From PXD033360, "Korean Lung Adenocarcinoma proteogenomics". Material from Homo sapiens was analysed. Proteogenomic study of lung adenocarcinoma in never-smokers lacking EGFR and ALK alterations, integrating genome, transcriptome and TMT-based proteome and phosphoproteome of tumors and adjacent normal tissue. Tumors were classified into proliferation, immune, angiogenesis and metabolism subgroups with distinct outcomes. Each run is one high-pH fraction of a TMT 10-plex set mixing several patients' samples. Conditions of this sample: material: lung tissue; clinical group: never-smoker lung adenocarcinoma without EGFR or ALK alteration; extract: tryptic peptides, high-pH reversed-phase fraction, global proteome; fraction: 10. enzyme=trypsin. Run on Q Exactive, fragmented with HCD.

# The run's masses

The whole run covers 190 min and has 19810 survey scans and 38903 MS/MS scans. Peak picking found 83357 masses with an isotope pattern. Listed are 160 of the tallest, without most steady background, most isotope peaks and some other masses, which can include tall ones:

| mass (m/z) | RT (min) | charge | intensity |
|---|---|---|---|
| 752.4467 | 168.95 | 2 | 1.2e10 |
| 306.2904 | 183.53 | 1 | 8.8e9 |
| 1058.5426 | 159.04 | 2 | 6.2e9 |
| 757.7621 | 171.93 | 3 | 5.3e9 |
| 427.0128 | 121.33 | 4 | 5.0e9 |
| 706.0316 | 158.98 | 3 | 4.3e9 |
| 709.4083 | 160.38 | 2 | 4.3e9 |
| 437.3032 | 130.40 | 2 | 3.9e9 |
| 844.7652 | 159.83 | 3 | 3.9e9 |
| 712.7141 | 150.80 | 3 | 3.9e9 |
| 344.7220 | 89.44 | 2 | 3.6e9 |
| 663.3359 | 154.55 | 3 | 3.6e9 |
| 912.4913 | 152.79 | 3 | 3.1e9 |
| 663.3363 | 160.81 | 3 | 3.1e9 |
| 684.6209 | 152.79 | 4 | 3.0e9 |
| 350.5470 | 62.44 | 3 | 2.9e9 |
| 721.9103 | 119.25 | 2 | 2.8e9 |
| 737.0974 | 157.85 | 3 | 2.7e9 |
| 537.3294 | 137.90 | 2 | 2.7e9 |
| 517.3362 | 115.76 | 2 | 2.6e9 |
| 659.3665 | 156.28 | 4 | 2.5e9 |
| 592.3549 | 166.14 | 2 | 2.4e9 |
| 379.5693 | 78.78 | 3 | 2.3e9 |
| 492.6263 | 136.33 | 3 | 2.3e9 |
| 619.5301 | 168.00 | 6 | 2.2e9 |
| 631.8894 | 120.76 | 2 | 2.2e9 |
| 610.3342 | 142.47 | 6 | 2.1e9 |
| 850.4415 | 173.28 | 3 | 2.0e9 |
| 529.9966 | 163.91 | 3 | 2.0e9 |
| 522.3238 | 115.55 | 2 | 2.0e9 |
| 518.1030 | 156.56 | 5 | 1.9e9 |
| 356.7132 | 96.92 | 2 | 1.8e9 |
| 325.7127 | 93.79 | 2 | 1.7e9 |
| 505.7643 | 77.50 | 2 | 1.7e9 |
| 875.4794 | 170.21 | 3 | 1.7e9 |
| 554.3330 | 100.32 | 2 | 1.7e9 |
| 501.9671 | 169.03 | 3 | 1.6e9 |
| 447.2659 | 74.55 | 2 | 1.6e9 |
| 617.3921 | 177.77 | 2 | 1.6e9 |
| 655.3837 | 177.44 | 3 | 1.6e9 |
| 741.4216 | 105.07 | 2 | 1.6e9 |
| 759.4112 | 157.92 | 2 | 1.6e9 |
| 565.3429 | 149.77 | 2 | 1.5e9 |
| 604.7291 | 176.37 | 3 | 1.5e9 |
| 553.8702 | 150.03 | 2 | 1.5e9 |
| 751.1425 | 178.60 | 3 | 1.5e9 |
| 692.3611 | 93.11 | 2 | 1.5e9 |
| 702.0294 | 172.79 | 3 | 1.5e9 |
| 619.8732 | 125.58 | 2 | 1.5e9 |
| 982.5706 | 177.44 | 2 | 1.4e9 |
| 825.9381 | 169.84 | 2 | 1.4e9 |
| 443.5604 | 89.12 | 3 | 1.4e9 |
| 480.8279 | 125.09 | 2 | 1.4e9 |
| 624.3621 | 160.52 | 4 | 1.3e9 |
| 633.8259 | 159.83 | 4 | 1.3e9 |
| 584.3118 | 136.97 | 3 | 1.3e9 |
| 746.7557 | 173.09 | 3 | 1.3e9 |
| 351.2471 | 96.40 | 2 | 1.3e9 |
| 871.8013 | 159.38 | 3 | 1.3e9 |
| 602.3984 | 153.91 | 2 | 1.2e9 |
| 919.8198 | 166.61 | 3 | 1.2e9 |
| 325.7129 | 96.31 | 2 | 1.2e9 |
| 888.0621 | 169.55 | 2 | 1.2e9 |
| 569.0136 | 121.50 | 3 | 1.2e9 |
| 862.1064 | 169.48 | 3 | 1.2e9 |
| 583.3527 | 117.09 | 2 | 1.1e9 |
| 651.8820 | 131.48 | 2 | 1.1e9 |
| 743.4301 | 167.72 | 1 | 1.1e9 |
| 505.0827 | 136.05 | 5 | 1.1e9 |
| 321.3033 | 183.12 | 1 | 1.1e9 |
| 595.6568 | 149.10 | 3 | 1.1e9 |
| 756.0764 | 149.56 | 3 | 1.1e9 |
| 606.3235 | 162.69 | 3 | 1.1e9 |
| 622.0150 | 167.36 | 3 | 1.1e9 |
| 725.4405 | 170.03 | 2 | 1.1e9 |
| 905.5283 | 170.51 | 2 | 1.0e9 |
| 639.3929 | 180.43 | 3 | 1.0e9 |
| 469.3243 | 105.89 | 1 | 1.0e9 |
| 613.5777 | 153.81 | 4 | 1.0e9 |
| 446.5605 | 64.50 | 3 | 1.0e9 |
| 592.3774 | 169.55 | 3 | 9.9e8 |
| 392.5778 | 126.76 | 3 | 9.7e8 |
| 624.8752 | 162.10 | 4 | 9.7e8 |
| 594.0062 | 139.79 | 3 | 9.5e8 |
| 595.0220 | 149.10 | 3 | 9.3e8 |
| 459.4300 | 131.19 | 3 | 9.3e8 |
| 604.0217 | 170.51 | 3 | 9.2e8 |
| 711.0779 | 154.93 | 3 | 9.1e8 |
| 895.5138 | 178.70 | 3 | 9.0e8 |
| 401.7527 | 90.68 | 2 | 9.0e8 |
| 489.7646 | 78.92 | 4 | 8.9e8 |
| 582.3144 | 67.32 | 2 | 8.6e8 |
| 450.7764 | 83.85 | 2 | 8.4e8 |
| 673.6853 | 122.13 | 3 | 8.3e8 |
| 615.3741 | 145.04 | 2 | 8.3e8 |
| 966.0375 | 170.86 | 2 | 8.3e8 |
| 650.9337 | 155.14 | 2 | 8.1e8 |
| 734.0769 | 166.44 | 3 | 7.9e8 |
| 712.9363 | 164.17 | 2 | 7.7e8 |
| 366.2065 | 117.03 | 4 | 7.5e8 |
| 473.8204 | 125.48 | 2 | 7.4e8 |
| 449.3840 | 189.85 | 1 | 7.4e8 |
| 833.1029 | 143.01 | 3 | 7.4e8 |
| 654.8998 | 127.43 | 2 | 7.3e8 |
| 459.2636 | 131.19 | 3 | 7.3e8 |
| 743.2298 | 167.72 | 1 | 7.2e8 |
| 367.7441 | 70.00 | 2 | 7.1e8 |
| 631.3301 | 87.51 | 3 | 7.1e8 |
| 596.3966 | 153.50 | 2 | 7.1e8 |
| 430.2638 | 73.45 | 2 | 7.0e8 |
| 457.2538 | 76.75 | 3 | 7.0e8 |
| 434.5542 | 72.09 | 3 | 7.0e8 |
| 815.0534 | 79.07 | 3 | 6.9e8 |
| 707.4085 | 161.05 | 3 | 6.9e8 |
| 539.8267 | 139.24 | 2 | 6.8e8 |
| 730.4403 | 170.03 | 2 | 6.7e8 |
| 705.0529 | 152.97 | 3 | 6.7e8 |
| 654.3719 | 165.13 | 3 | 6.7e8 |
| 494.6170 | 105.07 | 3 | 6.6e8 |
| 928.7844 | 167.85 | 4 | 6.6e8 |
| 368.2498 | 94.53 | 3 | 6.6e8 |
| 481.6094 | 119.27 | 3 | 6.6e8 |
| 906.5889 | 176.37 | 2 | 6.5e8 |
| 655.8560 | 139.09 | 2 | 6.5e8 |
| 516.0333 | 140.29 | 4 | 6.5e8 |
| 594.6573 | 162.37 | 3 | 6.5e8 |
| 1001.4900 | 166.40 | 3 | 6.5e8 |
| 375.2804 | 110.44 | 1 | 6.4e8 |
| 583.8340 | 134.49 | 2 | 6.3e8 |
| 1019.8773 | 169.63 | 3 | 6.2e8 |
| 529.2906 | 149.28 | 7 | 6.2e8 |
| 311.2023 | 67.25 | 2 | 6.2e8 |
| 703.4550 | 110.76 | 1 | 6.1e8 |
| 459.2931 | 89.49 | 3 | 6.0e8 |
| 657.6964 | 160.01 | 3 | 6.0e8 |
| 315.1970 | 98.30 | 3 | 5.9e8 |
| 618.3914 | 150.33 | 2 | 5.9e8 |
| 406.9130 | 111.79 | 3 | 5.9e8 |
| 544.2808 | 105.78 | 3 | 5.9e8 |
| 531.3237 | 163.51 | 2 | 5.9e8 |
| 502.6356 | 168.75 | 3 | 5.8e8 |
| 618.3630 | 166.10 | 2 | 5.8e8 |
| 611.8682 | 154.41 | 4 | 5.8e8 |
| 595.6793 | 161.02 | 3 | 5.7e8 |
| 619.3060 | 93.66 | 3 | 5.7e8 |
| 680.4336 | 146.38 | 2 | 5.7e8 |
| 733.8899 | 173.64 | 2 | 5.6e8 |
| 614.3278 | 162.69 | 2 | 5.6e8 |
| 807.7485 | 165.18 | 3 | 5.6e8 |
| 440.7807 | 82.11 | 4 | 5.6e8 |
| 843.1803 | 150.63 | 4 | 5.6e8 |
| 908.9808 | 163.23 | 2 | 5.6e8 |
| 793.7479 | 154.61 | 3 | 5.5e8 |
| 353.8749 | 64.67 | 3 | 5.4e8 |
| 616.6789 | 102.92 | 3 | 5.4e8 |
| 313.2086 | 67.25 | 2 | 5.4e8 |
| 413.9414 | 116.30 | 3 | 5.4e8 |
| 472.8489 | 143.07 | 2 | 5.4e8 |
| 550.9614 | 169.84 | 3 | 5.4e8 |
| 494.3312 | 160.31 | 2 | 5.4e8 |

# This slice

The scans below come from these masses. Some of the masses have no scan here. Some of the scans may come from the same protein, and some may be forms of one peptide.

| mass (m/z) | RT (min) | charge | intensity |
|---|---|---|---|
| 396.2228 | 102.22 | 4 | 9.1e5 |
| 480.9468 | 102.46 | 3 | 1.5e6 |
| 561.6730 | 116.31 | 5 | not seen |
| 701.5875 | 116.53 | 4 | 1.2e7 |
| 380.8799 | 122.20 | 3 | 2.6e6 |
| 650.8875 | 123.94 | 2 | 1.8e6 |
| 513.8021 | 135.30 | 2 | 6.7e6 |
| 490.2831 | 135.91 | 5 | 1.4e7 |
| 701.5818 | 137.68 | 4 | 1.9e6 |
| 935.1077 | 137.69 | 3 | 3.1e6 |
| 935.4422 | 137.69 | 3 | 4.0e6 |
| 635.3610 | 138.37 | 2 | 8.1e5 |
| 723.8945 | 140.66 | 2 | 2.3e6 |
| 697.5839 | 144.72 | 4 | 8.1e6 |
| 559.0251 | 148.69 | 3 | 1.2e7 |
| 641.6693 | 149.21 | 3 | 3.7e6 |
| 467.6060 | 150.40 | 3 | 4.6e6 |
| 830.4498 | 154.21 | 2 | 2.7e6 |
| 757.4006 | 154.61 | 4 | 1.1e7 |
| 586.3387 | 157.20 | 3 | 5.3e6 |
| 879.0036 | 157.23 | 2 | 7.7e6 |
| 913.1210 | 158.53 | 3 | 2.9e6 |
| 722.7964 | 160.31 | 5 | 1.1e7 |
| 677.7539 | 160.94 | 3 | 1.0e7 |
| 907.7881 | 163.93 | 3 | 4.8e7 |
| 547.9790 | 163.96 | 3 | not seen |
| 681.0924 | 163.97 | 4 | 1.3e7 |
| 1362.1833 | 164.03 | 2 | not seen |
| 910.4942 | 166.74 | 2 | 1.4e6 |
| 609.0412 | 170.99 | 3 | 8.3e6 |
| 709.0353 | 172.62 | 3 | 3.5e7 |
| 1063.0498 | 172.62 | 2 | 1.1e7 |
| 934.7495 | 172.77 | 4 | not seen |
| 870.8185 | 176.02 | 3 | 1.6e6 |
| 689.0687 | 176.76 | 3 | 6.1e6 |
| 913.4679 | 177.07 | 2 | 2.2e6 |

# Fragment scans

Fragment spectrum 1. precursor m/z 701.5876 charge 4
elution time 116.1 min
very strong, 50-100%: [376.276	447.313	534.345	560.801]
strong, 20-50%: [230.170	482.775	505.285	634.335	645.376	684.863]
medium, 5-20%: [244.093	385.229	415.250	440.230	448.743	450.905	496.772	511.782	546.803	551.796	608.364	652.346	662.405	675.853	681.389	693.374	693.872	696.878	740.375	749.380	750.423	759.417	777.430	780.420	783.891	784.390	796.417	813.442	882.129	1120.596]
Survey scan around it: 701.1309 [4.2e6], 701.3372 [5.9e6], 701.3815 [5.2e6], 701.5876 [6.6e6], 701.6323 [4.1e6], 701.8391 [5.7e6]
Identified fragments: 230.170 = tag ion, 376.276 = y1, 447.313 = y2, 534.345 = y3, 645.376 = y4-NH3, 662.405 = y4, 681.389 = b4, 759.417 = y5-H2O, 777.430 = y5, 796.417 = b5, 1120.596 = b8-CH4SO
Suggested sequence: (+229.16)-SHNLDM(+15.99)IQFTESC(+57.02)SMDQSAK(+229.16) (more likely than not) or (+229.16)-SHNLDMIQFTESC(+57.02)SM(+15.99)DQSAK(+229.16) (less likely)
Too few site-determining ions to place the modification firmly.
From: Cathepsin E (CTSE, P14091)

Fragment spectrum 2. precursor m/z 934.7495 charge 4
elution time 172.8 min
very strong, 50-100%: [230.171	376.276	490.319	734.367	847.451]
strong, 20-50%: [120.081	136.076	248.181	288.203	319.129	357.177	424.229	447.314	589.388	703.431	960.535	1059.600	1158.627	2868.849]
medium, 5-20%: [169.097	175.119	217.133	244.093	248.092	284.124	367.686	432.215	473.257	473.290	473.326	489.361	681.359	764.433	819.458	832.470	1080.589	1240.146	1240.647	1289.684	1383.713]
Identified fragments: 120.081 = immonium F, 169.097 = int(PA), 230.171 = tag ion, 244.093 = int(EN), 376.276 = y1, 473.257 = b2, 473.290 = y2-NH3, 490.319 = y2, 589.388 = y3, 703.431 = y4, 734.367 = b4, 819.458 = a5, 832.470 = y5, 847.451 = b5, 960.535 = b6, 1059.600 = b7, 1158.627 = y9, 1240.146 = b19²⁺, 1240.647 = b19²⁺ isotope, 1289.684 = b20²⁺
Suggested sequence: (+229.16)-DQFNLIVFSTEATQW(+15.99)RPSLVPASAENVNK(+229.16) (less likely) or (+229.16)-DQFNLIVFSTEATQWRP(+15.99)SLVPASAENVNK(+229.16) (less likely)
Too few site-determining ions to place the modification firmly.
From: Inter-alpha-trypsin inhibitor heavy chain H4 (ITIH4, Q14624), if the peptide is right

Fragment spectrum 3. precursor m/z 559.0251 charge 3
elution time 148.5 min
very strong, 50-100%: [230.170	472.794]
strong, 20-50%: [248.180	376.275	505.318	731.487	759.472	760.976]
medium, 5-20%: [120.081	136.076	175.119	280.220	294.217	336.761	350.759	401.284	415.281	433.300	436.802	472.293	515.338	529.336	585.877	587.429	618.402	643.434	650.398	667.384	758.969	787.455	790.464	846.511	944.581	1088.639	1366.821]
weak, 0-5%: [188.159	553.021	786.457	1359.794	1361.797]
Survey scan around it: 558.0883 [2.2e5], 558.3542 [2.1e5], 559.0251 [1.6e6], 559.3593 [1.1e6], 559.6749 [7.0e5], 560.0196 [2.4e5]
Identified fragments: 230.170 = tag ion, 294.217 = b1²⁺, 350.759 = b2²⁺, 376.275 = y1, 415.281 = b3²⁺, 472.794 = b4²⁺, 505.318 = y2, 529.336 = b5²⁺, 553.021 = precursor-H2O³⁺, 585.877 = b6²⁺, 587.429 = b1, 618.402 = y3, 650.398 = b7²⁺, 731.487 = y4, 846.511 = y5, 944.581 = b4, 1088.639 = y7
Suggested sequence: (+229.16)-K(+229.16)LEDLLEK(+229.16) (almost certain)
From: Negative elongation factor B (NELFB, Q8WX92)

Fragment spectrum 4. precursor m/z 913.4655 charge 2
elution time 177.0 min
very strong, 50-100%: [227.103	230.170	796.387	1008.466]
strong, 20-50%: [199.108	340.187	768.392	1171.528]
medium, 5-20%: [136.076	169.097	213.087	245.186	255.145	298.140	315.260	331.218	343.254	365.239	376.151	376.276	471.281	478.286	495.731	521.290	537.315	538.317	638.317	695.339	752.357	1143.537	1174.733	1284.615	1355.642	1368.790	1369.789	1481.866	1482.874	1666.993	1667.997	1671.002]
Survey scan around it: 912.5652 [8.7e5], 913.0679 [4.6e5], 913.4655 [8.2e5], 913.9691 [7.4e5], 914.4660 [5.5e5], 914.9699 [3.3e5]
Identified fragments: 136.076 = immonium Y, 230.170 = tag ion, 245.186 = y2, 298.140 = int(APE), 331.218 = b1, 340.187 = int(PEI), 376.151 = int(PDY), 471.281 = y4, 478.286 = b2, 638.317 = b3, 695.339 = b4, 768.392 = a5, 796.387 = b5, 1008.466 = b7, 1143.537 = a8, 1171.528 = b8, 1284.615 = b9, 1355.642 = b10
Suggested sequence: (+229.16)-TFC(+57.02)GTPDYIAPEII (highly likely) or (+229.16)-TFC(+57.02)GTPDYIAPEIL (less likely)
I/L variants: identical fragment masses.
From: Protein kinase C delta type (PRKCD, Q05655) (or a close relative)

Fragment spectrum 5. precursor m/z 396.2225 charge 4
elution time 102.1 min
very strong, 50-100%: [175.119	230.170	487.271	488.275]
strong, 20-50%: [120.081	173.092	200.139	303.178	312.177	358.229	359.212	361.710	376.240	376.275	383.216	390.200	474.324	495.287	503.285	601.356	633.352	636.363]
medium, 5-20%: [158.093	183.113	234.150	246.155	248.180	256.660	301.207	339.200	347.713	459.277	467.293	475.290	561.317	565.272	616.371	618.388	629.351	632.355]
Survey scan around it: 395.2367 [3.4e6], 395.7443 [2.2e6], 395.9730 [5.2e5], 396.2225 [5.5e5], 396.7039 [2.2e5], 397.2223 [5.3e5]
Identified fragments: 120.081 = immonium F, 158.093 = y1-NH3, 175.119 = y1, 230.170 = tag ion, 246.155 = y2, 301.207 = b1, 312.177 = b4²⁺, 358.229 = b2, 361.710 = b5²⁺, 383.216 = y3, 467.293 = a3, 495.287 = b3, 629.351 = y5
Suggested sequence: (+229.16)-AGHQVMVFVHAR with an M+1 precursor (almost certain)
From: Activating signal cointegrator 1 complex subunit 3 (ASCC3, Q8N3C0)

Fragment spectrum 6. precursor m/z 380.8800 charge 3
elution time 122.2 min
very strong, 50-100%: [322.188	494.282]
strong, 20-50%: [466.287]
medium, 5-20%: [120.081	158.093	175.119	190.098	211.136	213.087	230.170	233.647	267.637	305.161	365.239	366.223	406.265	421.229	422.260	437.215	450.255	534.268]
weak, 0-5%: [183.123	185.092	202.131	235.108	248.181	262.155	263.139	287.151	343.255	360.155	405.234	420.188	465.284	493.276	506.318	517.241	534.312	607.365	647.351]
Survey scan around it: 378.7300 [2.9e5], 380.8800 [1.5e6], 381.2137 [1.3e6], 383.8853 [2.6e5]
Identified fragments: 120.081 = immonium F, 158.093 = y1-NH3, 175.119 = y1, 185.092 = int(PD-CO), 213.087 = int(PD), 230.170 = tag ion, 267.637 = y4²⁺, 305.161 = y2-NH3, 322.188 = y2, 360.155 = int(PDF), 420.188 = y3-NH3, 437.215 = y3, 466.287 = a2, 494.282 = b2, 517.241 = y4-NH3, 534.268 = y4, 607.365 = b3, 647.351 = y5
Suggested sequence: (+229.16)-TYLPDFR (almost certain)
From: GDP-L-fucose synthase (GFUS, Q13630)

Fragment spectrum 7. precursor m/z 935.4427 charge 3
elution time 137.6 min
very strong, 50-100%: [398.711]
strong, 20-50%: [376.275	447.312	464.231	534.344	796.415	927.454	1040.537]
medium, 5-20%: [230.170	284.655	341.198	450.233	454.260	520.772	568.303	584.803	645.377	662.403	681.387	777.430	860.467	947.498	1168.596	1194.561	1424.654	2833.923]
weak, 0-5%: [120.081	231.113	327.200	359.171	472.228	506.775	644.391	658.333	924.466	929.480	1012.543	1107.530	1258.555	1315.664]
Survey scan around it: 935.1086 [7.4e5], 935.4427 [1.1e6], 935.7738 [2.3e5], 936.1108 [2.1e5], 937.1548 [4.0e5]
Identified fragments: 120.081 = immonium F, 230.170 = tag ion, 284.655 = b3²⁺, 341.198 = b4²⁺, 376.275 = y1, 398.711 = b5²⁺, 447.312 = y2, 454.260 = b2, 464.231 = b6²⁺, 520.772 = b7²⁺, 534.344 = y3, 568.303 = b3, 584.803 = b8²⁺, 644.391 = y4-H2O, 645.377 = y4-NH3, 658.333 = b9²⁺, 662.403 = y4, 681.387 = b4, 777.430 = y5, 796.415 = b5, 860.467 = y6-CH4SO, 924.466 = y6, 927.454 = b6, 947.498 = y7-CH4SO, 1012.543 = a7, 1040.537 = b7, 1107.530 = y8-CH4SO, 1168.596 = b8, 1194.561 = y9-CH4SO, 1258.555 = y9, 1315.664 = b9, 1424.654 = y11-CH4SO
Suggested sequence: (+229.16)-SHNLDMIQFTESC(+57.02)SM(+15.99)DQSAK(+229.16) with an M+1 precursor (almost certain)
From: Cathepsin E (CTSE, P14091)

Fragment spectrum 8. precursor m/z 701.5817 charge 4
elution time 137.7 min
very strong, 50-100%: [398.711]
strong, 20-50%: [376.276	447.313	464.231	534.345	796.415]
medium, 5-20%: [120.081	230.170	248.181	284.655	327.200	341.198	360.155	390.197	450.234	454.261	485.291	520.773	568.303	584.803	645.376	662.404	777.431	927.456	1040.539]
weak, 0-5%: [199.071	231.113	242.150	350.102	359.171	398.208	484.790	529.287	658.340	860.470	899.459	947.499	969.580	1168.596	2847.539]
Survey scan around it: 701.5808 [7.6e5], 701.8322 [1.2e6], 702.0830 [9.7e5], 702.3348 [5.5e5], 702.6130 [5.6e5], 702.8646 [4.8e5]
Identified fragments: 120.081 = immonium F, 230.170 = tag ion, 242.150 = int(IQ), 284.655 = b3²⁺, 341.198 = b4²⁺, 350.102 = int(SM(+15.99)D), 376.276 = y1, 390.197 = b5-NH3²⁺, 398.711 = b5²⁺, 447.313 = y2, 454.261 = b2, 464.231 = b6²⁺, 520.773 = b7²⁺, 534.345 = y3, 568.303 = b3, 584.803 = b8²⁺, 645.376 = y4-NH3, 658.340 = b9²⁺, 662.404 = y4, 777.431 = y5, 796.415 = b5, 860.470 = y6-CH4SO, 899.459 = a6, 927.456 = b6, 947.499 = y7-CH4SO, 1040.539 = b7, 1168.596 = b8
Suggested sequence: (+229.16)-SHNLDMIQFTESC(+57.02)SM(+15.99)DQSAK(+229.16) (almost certain)
From: Cathepsin E (CTSE, P14091)

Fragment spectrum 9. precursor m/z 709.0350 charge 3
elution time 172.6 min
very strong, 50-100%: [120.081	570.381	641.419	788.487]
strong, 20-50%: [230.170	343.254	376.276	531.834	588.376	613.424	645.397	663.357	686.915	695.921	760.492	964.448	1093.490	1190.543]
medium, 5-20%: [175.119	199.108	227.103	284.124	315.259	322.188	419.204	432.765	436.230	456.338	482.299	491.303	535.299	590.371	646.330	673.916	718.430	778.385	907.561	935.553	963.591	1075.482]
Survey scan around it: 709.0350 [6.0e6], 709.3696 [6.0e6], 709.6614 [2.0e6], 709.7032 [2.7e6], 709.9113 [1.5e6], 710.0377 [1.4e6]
Identified fragments: 120.081 = immonium F, 175.119 = y1, 199.108 = int(PE-CO), 227.103 = int(PE), 230.170 = tag ion, 284.124 = int(PEG), 315.259 = a1, 322.188 = y2, 343.254 = b1, 419.204 = y3-NH3, 436.230 = y3, 456.338 = b2, 535.299 = y4, 570.381 = b3, 613.424 = a4, 641.419 = b4, 646.330 = y5-NH3, 663.357 = y5, 760.492 = a5, 778.385 = y6, 788.487 = b5, 907.561 = a6, 935.553 = b6, 964.448 = y8, 1075.482 = y9-H2O, 1093.490 = y9, 1190.543 = y10
Suggested sequence: (+229.16)-IINAFFPEGEDQVNFR (almost certain)
From: Calcineurin B homologous protein 1 (CHP1, Q99653)

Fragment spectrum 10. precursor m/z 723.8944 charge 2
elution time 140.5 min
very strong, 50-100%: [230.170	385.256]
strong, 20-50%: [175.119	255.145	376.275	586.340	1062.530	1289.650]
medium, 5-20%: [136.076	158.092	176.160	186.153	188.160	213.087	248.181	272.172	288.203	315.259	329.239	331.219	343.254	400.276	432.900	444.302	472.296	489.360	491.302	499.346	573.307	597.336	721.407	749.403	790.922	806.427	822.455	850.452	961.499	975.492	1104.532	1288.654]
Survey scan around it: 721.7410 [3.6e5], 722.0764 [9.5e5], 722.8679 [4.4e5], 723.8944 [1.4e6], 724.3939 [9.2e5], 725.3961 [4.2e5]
Identified fragments: 136.076 = immonium Y, 158.092 = y1-NH3, 175.119 = y1, 213.087 = int(PD), 230.170 = tag ion, 255.145 = y2-NH3, 272.172 = y2, 315.259 = a1, 343.254 = b1, 385.256 = y3, 444.302 = a2, 472.296 = b2, 586.340 = b3, 597.336 = y5, 721.407 = a4, 749.403 = b4, 822.455 = a5, 850.452 = b5, 975.492 = y8, 1062.530 = b7, 1104.532 = y9
Suggested sequence: (+229.16)-IENYTPDLPR (almost certain)
From: Interstitial collagenase (MMP1, P03956)

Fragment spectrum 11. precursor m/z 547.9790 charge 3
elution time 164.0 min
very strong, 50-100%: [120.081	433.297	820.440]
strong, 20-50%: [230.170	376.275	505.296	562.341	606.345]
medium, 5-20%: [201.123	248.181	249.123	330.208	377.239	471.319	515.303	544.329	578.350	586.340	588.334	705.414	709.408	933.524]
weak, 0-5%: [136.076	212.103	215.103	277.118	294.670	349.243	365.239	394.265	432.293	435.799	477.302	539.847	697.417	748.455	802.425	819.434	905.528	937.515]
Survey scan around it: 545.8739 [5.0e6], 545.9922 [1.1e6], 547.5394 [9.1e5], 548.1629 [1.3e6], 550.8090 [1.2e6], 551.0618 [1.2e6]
Identified fragments: 120.081 = immonium F, 201.123 = int(TV), 215.103 = int(VD), 230.170 = tag ion, 249.123 = int(FE-CO), 277.118 = int(FE), 349.243 = a1, 376.275 = y1, 377.239 = b1, 433.297 = y2, 477.302 = a2, 505.296 = b2, 544.329 = y3-H2O, 562.341 = y3, 578.350 = a3, 588.334 = b3-H2O, 606.345 = b3, 705.414 = b4, 709.408 = y4, 802.425 = b5-H2O, 820.440 = b5, 905.528 = a6, 933.524 = b6, 937.515 = y6
Suggested sequence: (+229.16)-FQTVDLFEGK(+229.16) (almost certain)
From: Transgelin (TAGLN, Q01995)

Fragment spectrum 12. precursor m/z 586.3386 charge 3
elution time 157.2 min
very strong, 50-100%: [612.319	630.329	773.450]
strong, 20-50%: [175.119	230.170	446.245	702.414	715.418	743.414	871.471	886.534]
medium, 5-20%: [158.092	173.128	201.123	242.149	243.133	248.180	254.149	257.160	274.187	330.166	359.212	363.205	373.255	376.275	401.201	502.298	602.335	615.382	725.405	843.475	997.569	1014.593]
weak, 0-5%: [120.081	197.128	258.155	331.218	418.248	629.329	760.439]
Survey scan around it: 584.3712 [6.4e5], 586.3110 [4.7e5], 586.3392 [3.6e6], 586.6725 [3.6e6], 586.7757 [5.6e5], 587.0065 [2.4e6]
Identified fragments: 158.092 = y1-NH3, 173.128 = int(SI-CO), 175.119 = y1, 201.123 = int(SI), 230.170 = tag ion, 242.149 = int(IQ), 243.133 = int(LE), 257.160 = y2-NH3, 274.187 = y2, 330.166 = int(SLE), 331.218 = a1, 359.212 = b1, 373.255 = y3, 401.201 = int(ASLE), 418.248 = a2, 446.245 = b2, 502.298 = y4, 602.335 = a4, 612.319 = b4-H2O, 615.382 = y5, 630.329 = b4, 702.414 = y6, 715.418 = a5, 725.405 = b5-H2O, 743.414 = b5, 773.450 = y7, 843.475 = a6, 871.471 = b6, 886.534 = y8, 997.569 = y9-NH3, 1014.593 = y9
Suggested sequence: (+229.16)-ESPSIQLASLEVVR (almost certain)
From: HEAT repeat-containing protein 5A (HEATR5A, Q86XA9)

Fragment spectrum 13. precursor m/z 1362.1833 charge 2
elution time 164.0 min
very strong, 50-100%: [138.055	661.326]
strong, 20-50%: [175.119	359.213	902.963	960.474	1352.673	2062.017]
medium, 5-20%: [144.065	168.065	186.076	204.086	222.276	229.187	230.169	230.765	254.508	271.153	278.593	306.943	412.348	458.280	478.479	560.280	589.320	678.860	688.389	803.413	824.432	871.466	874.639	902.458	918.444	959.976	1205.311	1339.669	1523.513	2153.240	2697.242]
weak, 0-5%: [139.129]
Identified fragments: 175.119 = y1, 230.169 = tag ion, 359.213 = b1, 458.280 = b2, 560.280 = y5, 589.320 = b3, 661.326 = y6, 688.389 = b4, 803.413 = b5, 871.466 = b13-H2O²⁺, 902.458 = y15²⁺, 902.963 = y15²⁺ isotope, 918.444 = b6, 959.976 = y16²⁺, 960.474 = y16²⁺ isotope, 1352.673 = precursor-NH3²⁺
Suggested sequence: (+229.16)-EVMVDDRLVTMQIWDTAGQER with an M+2 precursor (highly likely)
From: Ras-related protein Rab-7a (RAB7A, P51149)

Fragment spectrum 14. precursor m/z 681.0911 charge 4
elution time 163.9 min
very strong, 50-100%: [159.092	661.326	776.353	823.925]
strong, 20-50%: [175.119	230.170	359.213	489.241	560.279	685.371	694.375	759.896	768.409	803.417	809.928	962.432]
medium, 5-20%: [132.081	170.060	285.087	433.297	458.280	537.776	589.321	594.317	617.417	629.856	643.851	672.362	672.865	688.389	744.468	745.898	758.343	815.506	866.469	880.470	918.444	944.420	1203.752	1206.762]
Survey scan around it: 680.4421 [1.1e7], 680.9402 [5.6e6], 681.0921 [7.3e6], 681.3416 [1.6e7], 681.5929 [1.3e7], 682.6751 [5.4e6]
Identified fragments: 159.092 = immonium W, 175.119 = y1, 230.170 = tag ion, 359.213 = b1, 458.280 = b2, 489.241 = y4, 537.776 = b7²⁺, 560.279 = y5, 589.321 = b3, 594.317 = b8²⁺, 643.851 = b9²⁺, 661.326 = y6, 685.371 = b10-H2O²⁺, 688.389 = b4, 694.375 = b10²⁺, 758.343 = y7-H2O, 759.896 = b11²⁺, 776.353 = y7, 803.417 = b5, 823.925 = b12²⁺, 880.470 = b13²⁺, 918.444 = b6, 944.420 = y8-H2O, 962.432 = y8
Suggested sequence: (+229.16)-EVMVDDRLVTMQIWDTAGQER (almost certain)
From: Ras-related protein Rab-7a (RAB7A, P51149)

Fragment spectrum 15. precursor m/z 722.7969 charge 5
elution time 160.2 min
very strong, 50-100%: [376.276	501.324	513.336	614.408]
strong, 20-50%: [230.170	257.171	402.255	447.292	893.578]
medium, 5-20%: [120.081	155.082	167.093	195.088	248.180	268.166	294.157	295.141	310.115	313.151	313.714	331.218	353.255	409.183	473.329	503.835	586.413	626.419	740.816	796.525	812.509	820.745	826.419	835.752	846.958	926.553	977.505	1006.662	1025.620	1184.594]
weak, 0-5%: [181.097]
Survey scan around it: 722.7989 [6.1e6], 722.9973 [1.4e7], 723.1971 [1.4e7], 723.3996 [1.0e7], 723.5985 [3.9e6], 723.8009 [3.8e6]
Identified fragments: 120.081 = immonium F, 155.082 = int(GP), 167.093 = int(GH-CO), 195.088 = int(GH), 230.170 = tag ion, 257.171 = y2²⁺, 268.166 = int(LPG), 294.157 = int(GHV), 295.141 = int(PTN-H2O), 310.115 = int(DGH), 313.151 = int(PTN), 313.714 = y3²⁺, 331.218 = b1, 376.276 = y1, 402.255 = b2, 409.183 = int(DGHV), 447.292 = y6²⁺, 473.329 = a3, 501.324 = b3, 503.835 = y7²⁺, 513.336 = y2, 586.413 = a4, 614.408 = b4, 626.419 = y3, 796.525 = y5, 812.509 = b6, 835.752 = b21³⁺, 846.958 = b14²⁺, 893.578 = y6, 926.553 = b7, 977.505 = b16²⁺, 1006.662 = y7, 1025.620 = b8, 1184.594 = b20²⁺
Suggested sequence: (+229.16)-TAVIPTNVFGPHDNFNIEDGHVLPGLIHK(+229.16) (almost certain)
From: GDP-L-fucose synthase (GFUS, Q13630)

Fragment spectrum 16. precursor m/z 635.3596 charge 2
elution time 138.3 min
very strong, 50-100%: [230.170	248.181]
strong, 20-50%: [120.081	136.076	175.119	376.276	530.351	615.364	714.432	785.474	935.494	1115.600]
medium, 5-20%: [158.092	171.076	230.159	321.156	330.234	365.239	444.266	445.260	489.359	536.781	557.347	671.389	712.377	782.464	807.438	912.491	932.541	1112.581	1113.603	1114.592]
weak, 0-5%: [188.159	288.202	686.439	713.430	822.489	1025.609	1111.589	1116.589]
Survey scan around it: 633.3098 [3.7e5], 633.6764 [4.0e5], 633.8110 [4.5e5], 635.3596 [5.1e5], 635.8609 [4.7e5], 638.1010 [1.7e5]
Identified fragments: 120.081 = immonium F, 136.076 = immonium Y, 158.092 = y1-NH3, 175.119 = y1, 230.170 = tag ion, 321.156 = y2-NH3, 330.234 = a1, 445.260 = b2, 530.351 = a3, 615.364 = b4, 686.439 = a5, 712.377 = y6, 714.432 = b5, 785.474 = b6, 912.491 = y8, 932.541 = b7
Suggested sequence: (+229.16)-QSLGVAFYR (almost certain)
From: Ras-related protein Rab-7a (RAB7A, P51149)

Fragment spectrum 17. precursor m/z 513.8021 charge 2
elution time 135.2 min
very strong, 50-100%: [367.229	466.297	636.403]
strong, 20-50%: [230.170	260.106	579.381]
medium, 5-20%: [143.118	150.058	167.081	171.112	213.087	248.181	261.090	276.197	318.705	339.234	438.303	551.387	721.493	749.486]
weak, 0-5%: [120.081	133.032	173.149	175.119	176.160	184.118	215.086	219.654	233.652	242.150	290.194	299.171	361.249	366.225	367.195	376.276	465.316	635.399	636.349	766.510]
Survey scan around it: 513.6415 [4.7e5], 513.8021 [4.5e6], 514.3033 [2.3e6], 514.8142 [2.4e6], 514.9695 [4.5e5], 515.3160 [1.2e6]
Identified fragments: 143.118 = int(IG-CO), 150.058 = y1, 171.112 = int(IG), 230.170 = tag ion, 242.150 = int(LQ), 260.106 = y2-H2O, 261.090 = y2-NH3, 299.171 = int(GLQ), 318.705 = b4²⁺, 339.234 = a1, 367.229 = b1, 438.303 = a2, 466.297 = b2, 551.387 = a3, 579.381 = b3, 636.403 = b4, 721.493 = a5, 749.486 = b5
Suggested sequence: (+229.16)-HVIGLQM (almost certain)
From: Transgelin (TAGLN, Q01995)

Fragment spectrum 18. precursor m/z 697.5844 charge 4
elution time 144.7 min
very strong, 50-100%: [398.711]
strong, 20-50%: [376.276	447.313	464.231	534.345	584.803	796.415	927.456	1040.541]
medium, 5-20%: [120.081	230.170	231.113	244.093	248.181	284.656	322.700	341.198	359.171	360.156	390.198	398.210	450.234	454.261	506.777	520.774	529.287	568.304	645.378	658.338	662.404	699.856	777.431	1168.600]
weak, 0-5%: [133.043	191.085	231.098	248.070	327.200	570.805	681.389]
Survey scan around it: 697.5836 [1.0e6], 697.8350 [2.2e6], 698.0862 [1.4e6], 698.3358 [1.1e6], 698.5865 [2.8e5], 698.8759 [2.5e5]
Against scan 8, the neutral mass is about 15.99 Da lighter. Shared peaks include that scan's b8, b8²⁺, b9²⁺, y1, y2, y3, y4 and y5.
Identified fragments: 120.081 = immonium F, 133.043 = immonium C(cam), 230.170 = tag ion, 231.098 = int(TE), 244.093 = int(DQ), 248.070 = int(SC(+57.02)), 284.656 = b3²⁺, 322.700 = y4-H2O²⁺, 341.198 = b4²⁺, 376.276 = y1, 390.198 = b5-NH3²⁺, 398.711 = b5²⁺, 447.313 = y2, 454.261 = b2, 464.231 = b6²⁺, 520.774 = b7²⁺, 534.345 = y3, 568.304 = b3, 584.803 = b8²⁺, 645.378 = y4-NH3, 658.338 = b9²⁺, 662.404 = y4, 681.389 = b4, 699.856 = b10-H2O²⁺, 777.431 = y5, 796.415 = b5, 927.456 = b6, 1040.541 = b7, 1168.600 = b8
Suggested sequence: (+229.16)-SHNLDMIQFTESC(+57.02)SMDQSAK(+229.16) (almost certain)
From: Cathepsin E (CTSE, P14091)

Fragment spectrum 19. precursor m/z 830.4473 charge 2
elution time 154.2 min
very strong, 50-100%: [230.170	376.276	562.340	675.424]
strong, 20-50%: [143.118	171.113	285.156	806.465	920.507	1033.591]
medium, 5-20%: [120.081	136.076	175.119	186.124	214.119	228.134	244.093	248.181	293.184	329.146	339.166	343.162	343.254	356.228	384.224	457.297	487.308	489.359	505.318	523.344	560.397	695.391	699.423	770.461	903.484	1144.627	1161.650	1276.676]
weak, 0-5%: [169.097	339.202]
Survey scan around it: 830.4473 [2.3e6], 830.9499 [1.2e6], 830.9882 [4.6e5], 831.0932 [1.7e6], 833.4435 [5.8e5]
Identified fragments: 143.118 = a2, 171.113 = b2, 186.124 = int(NV-CO), 214.119 = int(NV), 228.134 = int(LN), 230.170 = tag ion, 244.093 = int(DQ), 285.156 = b3, 329.146 = int(NVD), 343.162 = int(VDQ), 356.228 = a4, 376.276 = y1, 384.224 = b4, 487.308 = y2-H2O, 505.318 = y2, 562.340 = y3, 675.424 = y4, 806.465 = y5, 903.484 = y6-NH3, 920.507 = y6, 1033.591 = y7, 1144.627 = y8-NH3, 1161.650 = y8, 1276.676 = y9
Suggested sequence: GLNVDQLNMLGEK(+229.16) (almost certain)
From: Signal transducer and activator of transcription 1-alpha/beta (STAT1, P42224)

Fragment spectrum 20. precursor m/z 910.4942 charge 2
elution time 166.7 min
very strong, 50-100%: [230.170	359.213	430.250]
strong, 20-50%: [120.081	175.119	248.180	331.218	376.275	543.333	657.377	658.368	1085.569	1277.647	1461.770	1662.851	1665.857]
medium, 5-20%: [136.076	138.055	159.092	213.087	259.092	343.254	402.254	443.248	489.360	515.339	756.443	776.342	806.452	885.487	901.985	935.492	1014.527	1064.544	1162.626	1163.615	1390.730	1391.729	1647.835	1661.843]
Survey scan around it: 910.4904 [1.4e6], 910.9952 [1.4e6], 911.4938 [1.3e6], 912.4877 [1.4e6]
Identified fragments: 120.081 = immonium F, 175.119 = y1, 230.170 = tag ion, 259.092 = int(EQ(+0.98)), 331.218 = a1, 359.213 = b1, 402.254 = a2, 430.250 = b2, 515.339 = a3, 543.333 = b3, 657.377 = b4, 756.443 = b5, 806.452 = y7, 885.487 = b6, 901.985 = precursor-NH3²⁺, 935.492 = y8, 1014.527 = b7, 1064.544 = y9, 1085.569 = b8, 1163.615 = y10, 1277.647 = y11, 1390.730 = y12, 1391.729 = y12 isotope
Suggested sequence: (+229.16)-EAINVEQ(+0.98)AFQTIAR (almost certain)
From: Ras-related protein Rab-7a (RAB7A, P51149)

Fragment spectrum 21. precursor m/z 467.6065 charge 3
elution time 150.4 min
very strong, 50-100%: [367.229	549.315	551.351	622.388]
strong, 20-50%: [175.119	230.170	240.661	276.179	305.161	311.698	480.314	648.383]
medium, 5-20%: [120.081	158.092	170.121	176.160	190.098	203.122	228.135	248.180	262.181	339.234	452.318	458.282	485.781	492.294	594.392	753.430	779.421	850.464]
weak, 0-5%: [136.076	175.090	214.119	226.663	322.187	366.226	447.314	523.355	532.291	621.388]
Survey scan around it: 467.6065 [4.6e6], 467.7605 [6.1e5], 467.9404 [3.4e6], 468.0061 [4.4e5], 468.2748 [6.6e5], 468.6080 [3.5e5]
Identified fragments: 120.081 = immonium F, 158.092 = y1-NH3, 175.119 = y1, 214.119 = int(VGG), 228.135 = int(GGL), 230.170 = tag ion, 240.661 = b2²⁺, 276.179 = b3²⁺, 305.161 = y2-NH3, 311.698 = b4²⁺, 322.187 = y2, 339.234 = a1, 367.229 = b1, 452.318 = a2, 480.314 = b2, 492.294 = y4, 523.355 = a3, 532.291 = y5-NH3, 549.315 = y5, 551.351 = b3, 594.392 = a4, 622.388 = b4, 648.383 = y6, 753.430 = b5, 779.421 = y7, 850.464 = y8
Suggested sequence: (+229.16)-HLAAMVGGLFR (almost certain)
From: GDP-L-fucose synthase (GFUS, Q13630)

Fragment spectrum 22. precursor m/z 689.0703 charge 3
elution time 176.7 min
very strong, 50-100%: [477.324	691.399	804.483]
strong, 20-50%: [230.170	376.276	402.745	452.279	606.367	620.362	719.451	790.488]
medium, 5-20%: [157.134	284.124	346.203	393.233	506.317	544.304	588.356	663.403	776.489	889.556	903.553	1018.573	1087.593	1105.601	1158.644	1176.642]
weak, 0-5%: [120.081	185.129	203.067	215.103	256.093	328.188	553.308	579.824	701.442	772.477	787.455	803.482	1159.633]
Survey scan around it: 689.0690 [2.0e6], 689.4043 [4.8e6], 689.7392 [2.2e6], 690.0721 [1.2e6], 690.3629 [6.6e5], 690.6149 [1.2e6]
Identified fragments: 157.134 = int(AL-CO), 185.129 = int(AL), 203.067 = int(DS), 215.103 = int(VD), 230.170 = tag ion, 328.188 = int(LVD), 376.276 = y1, 393.233 = b1, 477.324 = y2, 506.317 = b2, 588.356 = y3-H2O, 606.367 = y3, 620.362 = b3, 663.403 = a4, 691.399 = b4, 701.442 = y4-H2O, 719.451 = y4, 772.477 = y5-H2O, 776.489 = a5, 787.455 = b5-NH3, 790.488 = y5, 804.483 = b5, 889.556 = y6, 903.553 = b6, 1018.573 = b7, 1087.593 = b8-H2O, 1105.601 = b8, 1158.644 = b9-H2O, 1176.642 = b9
Suggested sequence: (+229.16)-YLNALVDSAVALETK(+229.16) (almost certain)
From: HAUS augmin-like complex subunit 1 (HAUS1, Q96CS2)

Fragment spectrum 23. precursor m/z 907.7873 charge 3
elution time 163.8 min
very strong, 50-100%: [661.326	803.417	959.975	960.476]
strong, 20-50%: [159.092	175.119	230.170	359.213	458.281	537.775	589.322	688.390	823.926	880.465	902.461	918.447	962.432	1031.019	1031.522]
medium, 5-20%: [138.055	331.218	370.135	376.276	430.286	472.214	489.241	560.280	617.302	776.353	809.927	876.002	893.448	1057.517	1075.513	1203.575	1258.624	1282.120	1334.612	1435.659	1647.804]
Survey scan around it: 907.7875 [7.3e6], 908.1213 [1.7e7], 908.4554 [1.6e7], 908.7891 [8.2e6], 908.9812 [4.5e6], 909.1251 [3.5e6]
Same neutral mass as scan 14, in a different charge state and at about the same time. The peaks in common include that scan's b12²⁺, b13²⁺, y1, y4, y5, y6, y7 and y8.
Identified fragments: 159.092 = immonium W, 175.119 = y1, 230.170 = tag ion, 331.218 = a1, 359.213 = b1, 430.286 = a2, 458.281 = b2, 472.214 = y4-NH3, 489.241 = y4, 537.775 = b7²⁺, 560.280 = y5, 589.322 = b3, 661.326 = y6, 688.390 = b4, 776.353 = y7, 803.417 = b5, 823.926 = b12²⁺, 880.465 = b13²⁺, 893.448 = y15-H2O²⁺, 902.461 = y15²⁺, 918.447 = b6, 959.975 = y16²⁺, 960.476 = y16²⁺ isotope, 962.432 = y8, 1031.019 = b15²⁺, 1031.522 = b15²⁺ isotope, 1057.517 = b7-NH3, 1075.513 = y9, 1203.575 = y10, 1334.612 = y11, 1435.659 = y12, 1647.804 = y14
Suggested sequence: (+229.16)-EVMVDDRLVTMQIWDTAGQER (almost certain)
From: Ras-related protein Rab-7a (RAB7A, P51149)

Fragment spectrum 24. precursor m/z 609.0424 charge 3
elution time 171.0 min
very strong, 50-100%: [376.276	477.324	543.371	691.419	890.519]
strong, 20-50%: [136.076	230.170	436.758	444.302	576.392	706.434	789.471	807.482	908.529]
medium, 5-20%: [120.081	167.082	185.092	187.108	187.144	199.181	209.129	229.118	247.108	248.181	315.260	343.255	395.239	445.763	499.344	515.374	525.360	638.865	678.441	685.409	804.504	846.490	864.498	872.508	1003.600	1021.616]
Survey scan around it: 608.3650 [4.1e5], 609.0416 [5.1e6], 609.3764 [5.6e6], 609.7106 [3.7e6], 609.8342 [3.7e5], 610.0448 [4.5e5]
Identified fragments: 136.076 = immonium Y, 229.118 = int(ID), 230.170 = tag ion, 315.260 = a1, 343.255 = b1, 376.276 = y1, 444.302 = b2, 477.324 = y2, 515.374 = a3, 525.360 = b3-H2O, 543.371 = b3, 576.392 = y3, 678.441 = a4, 691.419 = y4, 706.434 = b4, 789.471 = b5-H2O, 804.504 = y5, 807.482 = b5, 890.519 = b6-H2O, 908.529 = b6, 1003.600 = b7-H2O, 1021.616 = b7
Suggested sequence: (+229.16)-LTVYTTLIDVTK(+229.16) (almost certain)
From: Acid ceramidase (ASAH1, Q13510)

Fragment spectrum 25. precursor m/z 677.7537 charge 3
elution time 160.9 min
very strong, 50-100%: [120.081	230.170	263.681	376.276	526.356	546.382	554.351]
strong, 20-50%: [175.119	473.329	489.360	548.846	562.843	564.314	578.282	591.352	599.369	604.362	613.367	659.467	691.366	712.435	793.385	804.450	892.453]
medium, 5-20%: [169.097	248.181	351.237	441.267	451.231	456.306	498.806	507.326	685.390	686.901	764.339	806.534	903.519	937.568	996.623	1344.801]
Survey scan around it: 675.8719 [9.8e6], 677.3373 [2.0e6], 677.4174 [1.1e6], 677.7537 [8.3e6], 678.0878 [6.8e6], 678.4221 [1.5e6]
Identified fragments: 120.081 = immonium F, 230.170 = tag ion, 376.276 = y1, 489.360 = y2, 546.382 = y3, 562.843 = b8²⁺, 604.362 = b9-H2O²⁺, 613.367 = b9²⁺, 659.467 = y4, 686.901 = b10²⁺, 712.435 = b4-NH3, 806.534 = y5, 996.623 = b7
Suggested sequence: (+229.16)-FRPVPLGQTFLGIK(+229.16) (almost certain)
From: Activating signal cointegrator 1 complex subunit 3 (ASCC3, Q8N3C0)

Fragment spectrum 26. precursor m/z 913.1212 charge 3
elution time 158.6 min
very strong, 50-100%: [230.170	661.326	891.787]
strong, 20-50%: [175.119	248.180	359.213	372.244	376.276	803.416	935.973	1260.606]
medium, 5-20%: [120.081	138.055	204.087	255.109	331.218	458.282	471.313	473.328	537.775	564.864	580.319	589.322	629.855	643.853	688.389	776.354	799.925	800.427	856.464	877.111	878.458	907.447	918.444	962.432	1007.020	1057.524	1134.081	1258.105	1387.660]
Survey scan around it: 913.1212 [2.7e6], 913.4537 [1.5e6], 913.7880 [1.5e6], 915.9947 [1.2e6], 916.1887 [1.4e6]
Relative to scan 23, this peptide measures about 16.00 Da heavier. The peaks in common include that scan's b4, b5, b6, b7²⁺, y1, y6, y7 and y8.
Identified fragments: 175.119 = y1, 230.170 = tag ion, 331.218 = a1, 359.213 = b1, 458.282 = b2, 537.775 = b7²⁺, 589.322 = b3, 643.853 = b9²⁺, 661.326 = y6, 688.389 = b4, 776.354 = y7, 803.416 = b5, 891.787 = precursor-CH4SO³⁺, 907.447 = precursor-NH3³⁺, 918.444 = b6, 962.432 = y8, 1057.524 = b7-NH3, 1387.660 = y12-CH4SO
Suggested sequence: (+229.16)-EVMVDDRLVTM(+15.99)QIWDTAGQER (almost certain)
From: Ras-related protein Rab-7a (RAB7A, P51149)

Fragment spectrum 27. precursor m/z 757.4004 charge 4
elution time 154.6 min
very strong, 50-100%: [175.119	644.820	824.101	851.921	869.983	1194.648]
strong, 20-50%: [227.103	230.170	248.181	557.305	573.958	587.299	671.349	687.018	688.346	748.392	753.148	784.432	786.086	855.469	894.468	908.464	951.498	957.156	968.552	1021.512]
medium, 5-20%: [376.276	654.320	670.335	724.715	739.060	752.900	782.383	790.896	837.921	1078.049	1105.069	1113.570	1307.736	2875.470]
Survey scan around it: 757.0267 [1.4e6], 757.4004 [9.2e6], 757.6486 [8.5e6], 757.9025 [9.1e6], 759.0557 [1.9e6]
Identified fragments: 175.119 = y1, 227.103 = int(PE), 230.170 = tag ion, 557.305 = y5, 573.958 = b13³⁺, 587.299 = b4, 644.820 = b10²⁺, 654.320 = y6-NH3, 670.335 = b5-H2O, 671.349 = y6, 687.018 = b16³⁺, 688.346 = b5, 724.715 = b17³⁺, 748.392 = b18³⁺, 752.900 = precursor-H2O⁴⁺, 753.148 = precursor-NH3⁴⁺, 782.383 = b12²⁺, 784.432 = y7, 786.086 = b19³⁺, 824.101 = b20³⁺, 851.921 = b13-NH3²⁺, 855.469 = y8, 869.983 = y15²⁺, 908.464 = b14-NH3²⁺, 951.498 = b24³⁺, 968.552 = y9, 1021.512 = b16-NH3²⁺, 1078.049 = b17-NH3²⁺, 1105.069 = y19-NH3²⁺, 1194.648 = y11, 1307.736 = y12
Suggested sequence: (+229.16)-GENGTLSREDFQRIPELAINPLGDR (almost certain)
From: Calcineurin B homologous protein 1 (CHP1, Q99653)

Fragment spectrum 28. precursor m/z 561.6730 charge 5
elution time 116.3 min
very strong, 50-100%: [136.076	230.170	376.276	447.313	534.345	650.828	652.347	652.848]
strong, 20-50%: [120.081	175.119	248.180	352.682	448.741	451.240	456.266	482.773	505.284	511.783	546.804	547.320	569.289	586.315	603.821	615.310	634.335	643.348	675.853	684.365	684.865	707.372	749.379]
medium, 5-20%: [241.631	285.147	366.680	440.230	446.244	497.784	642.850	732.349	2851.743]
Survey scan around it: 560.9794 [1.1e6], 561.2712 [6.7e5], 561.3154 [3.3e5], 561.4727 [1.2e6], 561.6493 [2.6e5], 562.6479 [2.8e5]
Identified fragments: 120.081 = immonium F, 230.170 = tag ion, 285.147 = b3²⁺, 376.276 = y1, 447.313 = y2, 534.345 = y3, 569.289 = b3
Suggested sequence: (+229.16)-SHN(+0.98)LDM(+15.99)IQFTESC(+57.02)SMDQSAK(+229.16) (about even)
From: Cathepsin E (CTSE, P14091), if the peptide is right

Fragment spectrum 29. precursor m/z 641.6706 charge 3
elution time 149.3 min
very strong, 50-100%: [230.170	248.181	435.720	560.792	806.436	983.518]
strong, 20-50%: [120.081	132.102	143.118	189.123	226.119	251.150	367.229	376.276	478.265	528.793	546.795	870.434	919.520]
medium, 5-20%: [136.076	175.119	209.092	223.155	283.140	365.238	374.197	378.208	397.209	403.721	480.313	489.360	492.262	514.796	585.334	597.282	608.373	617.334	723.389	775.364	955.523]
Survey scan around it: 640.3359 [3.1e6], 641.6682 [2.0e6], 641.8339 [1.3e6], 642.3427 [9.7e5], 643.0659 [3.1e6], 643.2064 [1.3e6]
Identified fragments: 120.081 = immonium F, 132.102 = y1, 189.123 = y2, 223.155 = int(IH-CO), 226.119 = int(PQ), 230.170 = tag ion, 251.150 = int(IH), 283.140 = int(PQG), 367.229 = b1, 378.208 = b4²⁺, 397.209 = y4-NH3, 435.720 = b5²⁺, 480.313 = b2, 492.262 = b6²⁺, 560.792 = b7²⁺, 608.373 = b3, 617.334 = b8²⁺, 806.436 = b5-CH4SO, 870.434 = b5, 919.520 = b6-CH4SO, 955.523 = a6, 983.518 = b6
Suggested sequence: (+229.16)-HLQM(+15.99)DIHIFEPQGI (almost certain)
From: Inter-alpha-trypsin inhibitor heavy chain H4 (ITIH4, Q14624)

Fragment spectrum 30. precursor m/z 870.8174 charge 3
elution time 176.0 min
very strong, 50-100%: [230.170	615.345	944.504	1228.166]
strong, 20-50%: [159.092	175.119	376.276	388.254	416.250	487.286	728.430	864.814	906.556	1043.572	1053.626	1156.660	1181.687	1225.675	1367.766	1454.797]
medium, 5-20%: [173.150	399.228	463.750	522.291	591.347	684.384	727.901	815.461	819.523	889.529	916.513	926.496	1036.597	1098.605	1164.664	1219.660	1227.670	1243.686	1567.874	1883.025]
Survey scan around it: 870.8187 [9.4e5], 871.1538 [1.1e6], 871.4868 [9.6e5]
Identified fragments: 159.092 = immonium W, 175.119 = y1, 230.170 = tag ion, 388.254 = a1, 416.250 = b1, 487.286 = b2, 591.347 = y8²⁺, 615.345 = b3, 684.384 = y9²⁺, 727.901 = y10²⁺, 728.430 = b4, 815.461 = b5, 819.523 = y5, 864.814 = precursor-H2O³⁺, 889.529 = y6-NH3, 906.556 = y6, 916.513 = a6, 926.496 = b6-H2O, 944.504 = b6, 1036.597 = y7-NH3, 1043.572 = b7, 1053.626 = y7, 1156.660 = b8, 1164.664 = y8-NH3, 1181.687 = y8, 1225.675 = b9-H2O, 1243.686 = b9, 1367.766 = y9, 1454.797 = y10, 1567.874 = y11, 1883.025 = y14
Suggested sequence: (+229.16)-WAQLSEVLSWQFSSVTK(+229.16)R (almost certain)
From: Signal transducer and activator of transcription 1-alpha/beta (STAT1, P42224)

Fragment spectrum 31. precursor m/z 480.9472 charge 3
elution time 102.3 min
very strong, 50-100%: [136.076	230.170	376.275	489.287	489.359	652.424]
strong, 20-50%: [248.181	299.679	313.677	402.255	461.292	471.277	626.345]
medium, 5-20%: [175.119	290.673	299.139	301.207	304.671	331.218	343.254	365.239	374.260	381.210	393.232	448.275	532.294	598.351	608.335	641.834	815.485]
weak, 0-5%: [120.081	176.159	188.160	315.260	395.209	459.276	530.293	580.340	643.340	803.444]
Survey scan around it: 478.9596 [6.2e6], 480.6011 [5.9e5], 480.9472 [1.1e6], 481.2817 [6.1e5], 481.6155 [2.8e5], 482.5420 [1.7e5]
Identified fragments: 136.076 = immonium Y, 230.170 = tag ion, 304.671 = b4-H2O²⁺, 313.677 = b4²⁺, 331.218 = b1, 374.260 = a2, 376.275 = y1, 395.209 = b5²⁺, 402.255 = b2, 461.292 = a3, 471.277 = b3-H2O, 489.287 = b3, 489.359 = y2, 598.351 = a4, 608.335 = b4-H2O, 626.345 = b4, 652.424 = y3, 815.485 = y4
Suggested sequence: (+229.16)-TASHYYIK(+229.16) (almost certain)
From: Activating signal cointegrator 1 complex subunit 3 (ASCC3, Q8N3C0)

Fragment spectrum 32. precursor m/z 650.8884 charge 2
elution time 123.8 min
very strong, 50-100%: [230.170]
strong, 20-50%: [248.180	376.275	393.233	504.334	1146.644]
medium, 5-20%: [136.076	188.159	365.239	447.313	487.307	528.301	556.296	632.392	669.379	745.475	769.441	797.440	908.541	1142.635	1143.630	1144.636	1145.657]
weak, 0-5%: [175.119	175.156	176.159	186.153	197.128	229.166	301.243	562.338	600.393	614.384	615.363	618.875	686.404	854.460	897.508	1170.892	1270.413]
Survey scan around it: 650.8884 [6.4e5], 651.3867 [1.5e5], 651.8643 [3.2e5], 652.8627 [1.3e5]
Identified fragments: 136.076 = immonium Y, 230.170 = tag ion, 365.239 = a1, 376.275 = y1, 393.233 = b1, 447.313 = y2, 487.307 = y3-NH3, 504.334 = y3, 528.301 = a2, 556.296 = b2, 614.384 = y4-H2O, 615.363 = y4-NH3, 632.392 = y4, 669.379 = b3, 745.475 = y5, 769.441 = a4, 797.440 = b4, 854.460 = b5, 908.541 = y6
Suggested sequence: (+229.16)-YYLQGAK(+229.16) (almost certain)
From: Inter-alpha-trypsin inhibitor heavy chain H4 (ITIH4, Q14624)

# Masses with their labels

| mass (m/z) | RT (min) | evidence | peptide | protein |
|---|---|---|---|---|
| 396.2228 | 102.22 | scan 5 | (+229.16)-AGHQVMVFVHAR with an M+1 precursor | ASCC3 |
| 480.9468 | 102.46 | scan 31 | (+229.16)-TASHYYIK(+229.16) | ASCC3 |
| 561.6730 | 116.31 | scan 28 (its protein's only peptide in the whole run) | (+229.16)-SHN(+0.98)LDM(+15.99)IQFTESC(+57.02)SMDQSAK(+229.16) (only a guess) | CTSE, if the peptide is right (rests on one peptide) |
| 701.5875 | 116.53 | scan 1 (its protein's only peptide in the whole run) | (+229.16)-SHNLDM(+15.99)IQFTESC(+57.02)SMDQSAK(+229.16) (site uncertain) | CTSE (rests on one peptide) |
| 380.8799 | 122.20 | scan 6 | (+229.16)-TYLPDFR | GFUS |
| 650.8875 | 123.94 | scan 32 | (+229.16)-YYLQGAK(+229.16) | ITIH4 |
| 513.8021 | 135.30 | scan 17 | (+229.16)-HVIGLQM | TAGLN |
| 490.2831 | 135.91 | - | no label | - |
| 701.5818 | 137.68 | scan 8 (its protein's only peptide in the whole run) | (+229.16)-SHNLDMIQFTESC(+57.02)SM(+15.99)DQSAK(+229.16) | CTSE (rests on one peptide) |
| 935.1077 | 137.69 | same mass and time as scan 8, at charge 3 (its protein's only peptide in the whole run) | (+229.16)-SHNLDMIQFTESC(+57.02)SM(+15.99)DQSAK(+229.16) | CTSE (rests on one peptide) |
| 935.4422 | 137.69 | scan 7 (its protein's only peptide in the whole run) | (+229.16)-SHNLDMIQFTESC(+57.02)SM(+15.99)DQSAK(+229.16) with an M+1 precursor | CTSE (rests on one peptide) |
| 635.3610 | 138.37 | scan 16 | (+229.16)-QSLGVAFYR | RAB7A |
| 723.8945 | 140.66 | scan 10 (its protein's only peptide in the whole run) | (+229.16)-IENYTPDLPR | MMP1 (rests on one peptide) |
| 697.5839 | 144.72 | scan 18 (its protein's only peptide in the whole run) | (+229.16)-SHNLDMIQFTESC(+57.02)SMDQSAK(+229.16) | CTSE (rests on one peptide) |
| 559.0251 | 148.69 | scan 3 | (+229.16)-K(+229.16)LEDLLEK(+229.16) | NELFB |
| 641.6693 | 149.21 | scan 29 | (+229.16)-HLQM(+15.99)DIHIFEPQGI | ITIH4 |
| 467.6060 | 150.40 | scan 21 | (+229.16)-HLAAMVGGLFR | GFUS |
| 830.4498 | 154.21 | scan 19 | GLNVDQLNMLGEK(+229.16) | STAT1 |
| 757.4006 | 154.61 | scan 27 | (+229.16)-GENGTLSREDFQRIPELAINPLGDR | CHP1 |
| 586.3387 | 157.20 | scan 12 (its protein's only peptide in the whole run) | (+229.16)-ESPSIQLASLEVVR | HEATR5A (rests on one peptide) |
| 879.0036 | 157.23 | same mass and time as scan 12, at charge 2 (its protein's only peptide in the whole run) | (+229.16)-ESPSIQLASLEVVR | HEATR5A (rests on one peptide) |
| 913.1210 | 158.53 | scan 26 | (+229.16)-EVMVDDRLVTM(+15.99)QIWDTAGQER | RAB7A |
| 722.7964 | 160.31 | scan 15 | (+229.16)-TAVIPTNVFGPHDNFNIEDGHVLPGLIHK(+229.16) | GFUS |
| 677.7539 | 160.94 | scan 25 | (+229.16)-FRPVPLGQTFLGIK(+229.16) | ASCC3 |
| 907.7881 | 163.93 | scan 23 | (+229.16)-EVMVDDRLVTMQIWDTAGQER | RAB7A |
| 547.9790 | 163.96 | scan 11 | (+229.16)-FQTVDLFEGK(+229.16) | TAGLN |
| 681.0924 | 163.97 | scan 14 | (+229.16)-EVMVDDRLVTMQIWDTAGQER | RAB7A |
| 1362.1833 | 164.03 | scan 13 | (+229.16)-EVMVDDRLVTMQIWDTAGQER with an M+2 precursor | RAB7A |
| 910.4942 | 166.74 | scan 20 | (+229.16)-EAINVEQ(+0.98)AFQTIAR | RAB7A |
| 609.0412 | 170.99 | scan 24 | (+229.16)-LTVYTTLIDVTK(+229.16) | ASAH1 |
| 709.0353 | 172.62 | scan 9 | (+229.16)-IINAFFPEGEDQVNFR | CHP1 |
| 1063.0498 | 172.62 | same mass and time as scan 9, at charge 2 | (+229.16)-IINAFFPEGEDQVNFR | CHP1 |
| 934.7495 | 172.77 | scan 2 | (+229.16)-DQFNLIVFSTEATQW(+15.99)RPSLVPASAENVNK(+229.16) (only a guess) | ITIH4, if the peptide is right |
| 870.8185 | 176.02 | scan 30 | (+229.16)-WAQLSEVLSWQFSSVTK(+229.16)R | STAT1 |
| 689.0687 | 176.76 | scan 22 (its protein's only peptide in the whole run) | (+229.16)-YLNALVDSAVALETK(+229.16) | HAUS1 (rests on one peptide) |
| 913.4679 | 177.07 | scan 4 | (+229.16)-TFC(+57.02)GTPDYIAPEII | PRKCD (or a close relative) |

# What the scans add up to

- Scans 5, 25 and 31: 3 peptides of Activating signal cointegrator 1 complex subunit 3 (ASCC3, Q8N3C0). These scans cover residues 676-689, 714-725 and 984-991 of its 2202 residues.
- Scans 6, 15 and 21: 3 peptides of GDP-L-fucose synthase (GFUS, Q13630). These scans cover residues 68-78, 166-194 and 291-297 of its 321 residues.
- Scans 9 and 27: 2 peptides of Calcineurin B homologous protein 1 (CHP1, Q99653). These scans cover residues 41-81 of its 195 residues.
- Scans 11 and 17: 2 peptides of Transgelin (TAGLN, Q01995). These scans cover residues 112-121 and 173-179 of its 201 residues.
- Scans 13, 14, 16, 20, 23 and 26: 3 peptides of Ras-related protein Rab-7a (RAB7A, P51149). These scans cover residues 49-69, 71-79 and 158-171 of its 207 residues.
- Scans 19 and 30: 2 peptides of Signal transducer and activator of transcription 1-alpha/beta (STAT1, P42224). These scans cover residues 495-525 of its 750 residues.
- Scans 29 and 32: 2 peptides of Inter-alpha-trypsin inhibitor heavy chain H4 (ITIH4, Q14624). These scans cover residues 171-184 and 627-633 of its 930 residues. Scan 2 may belong here too.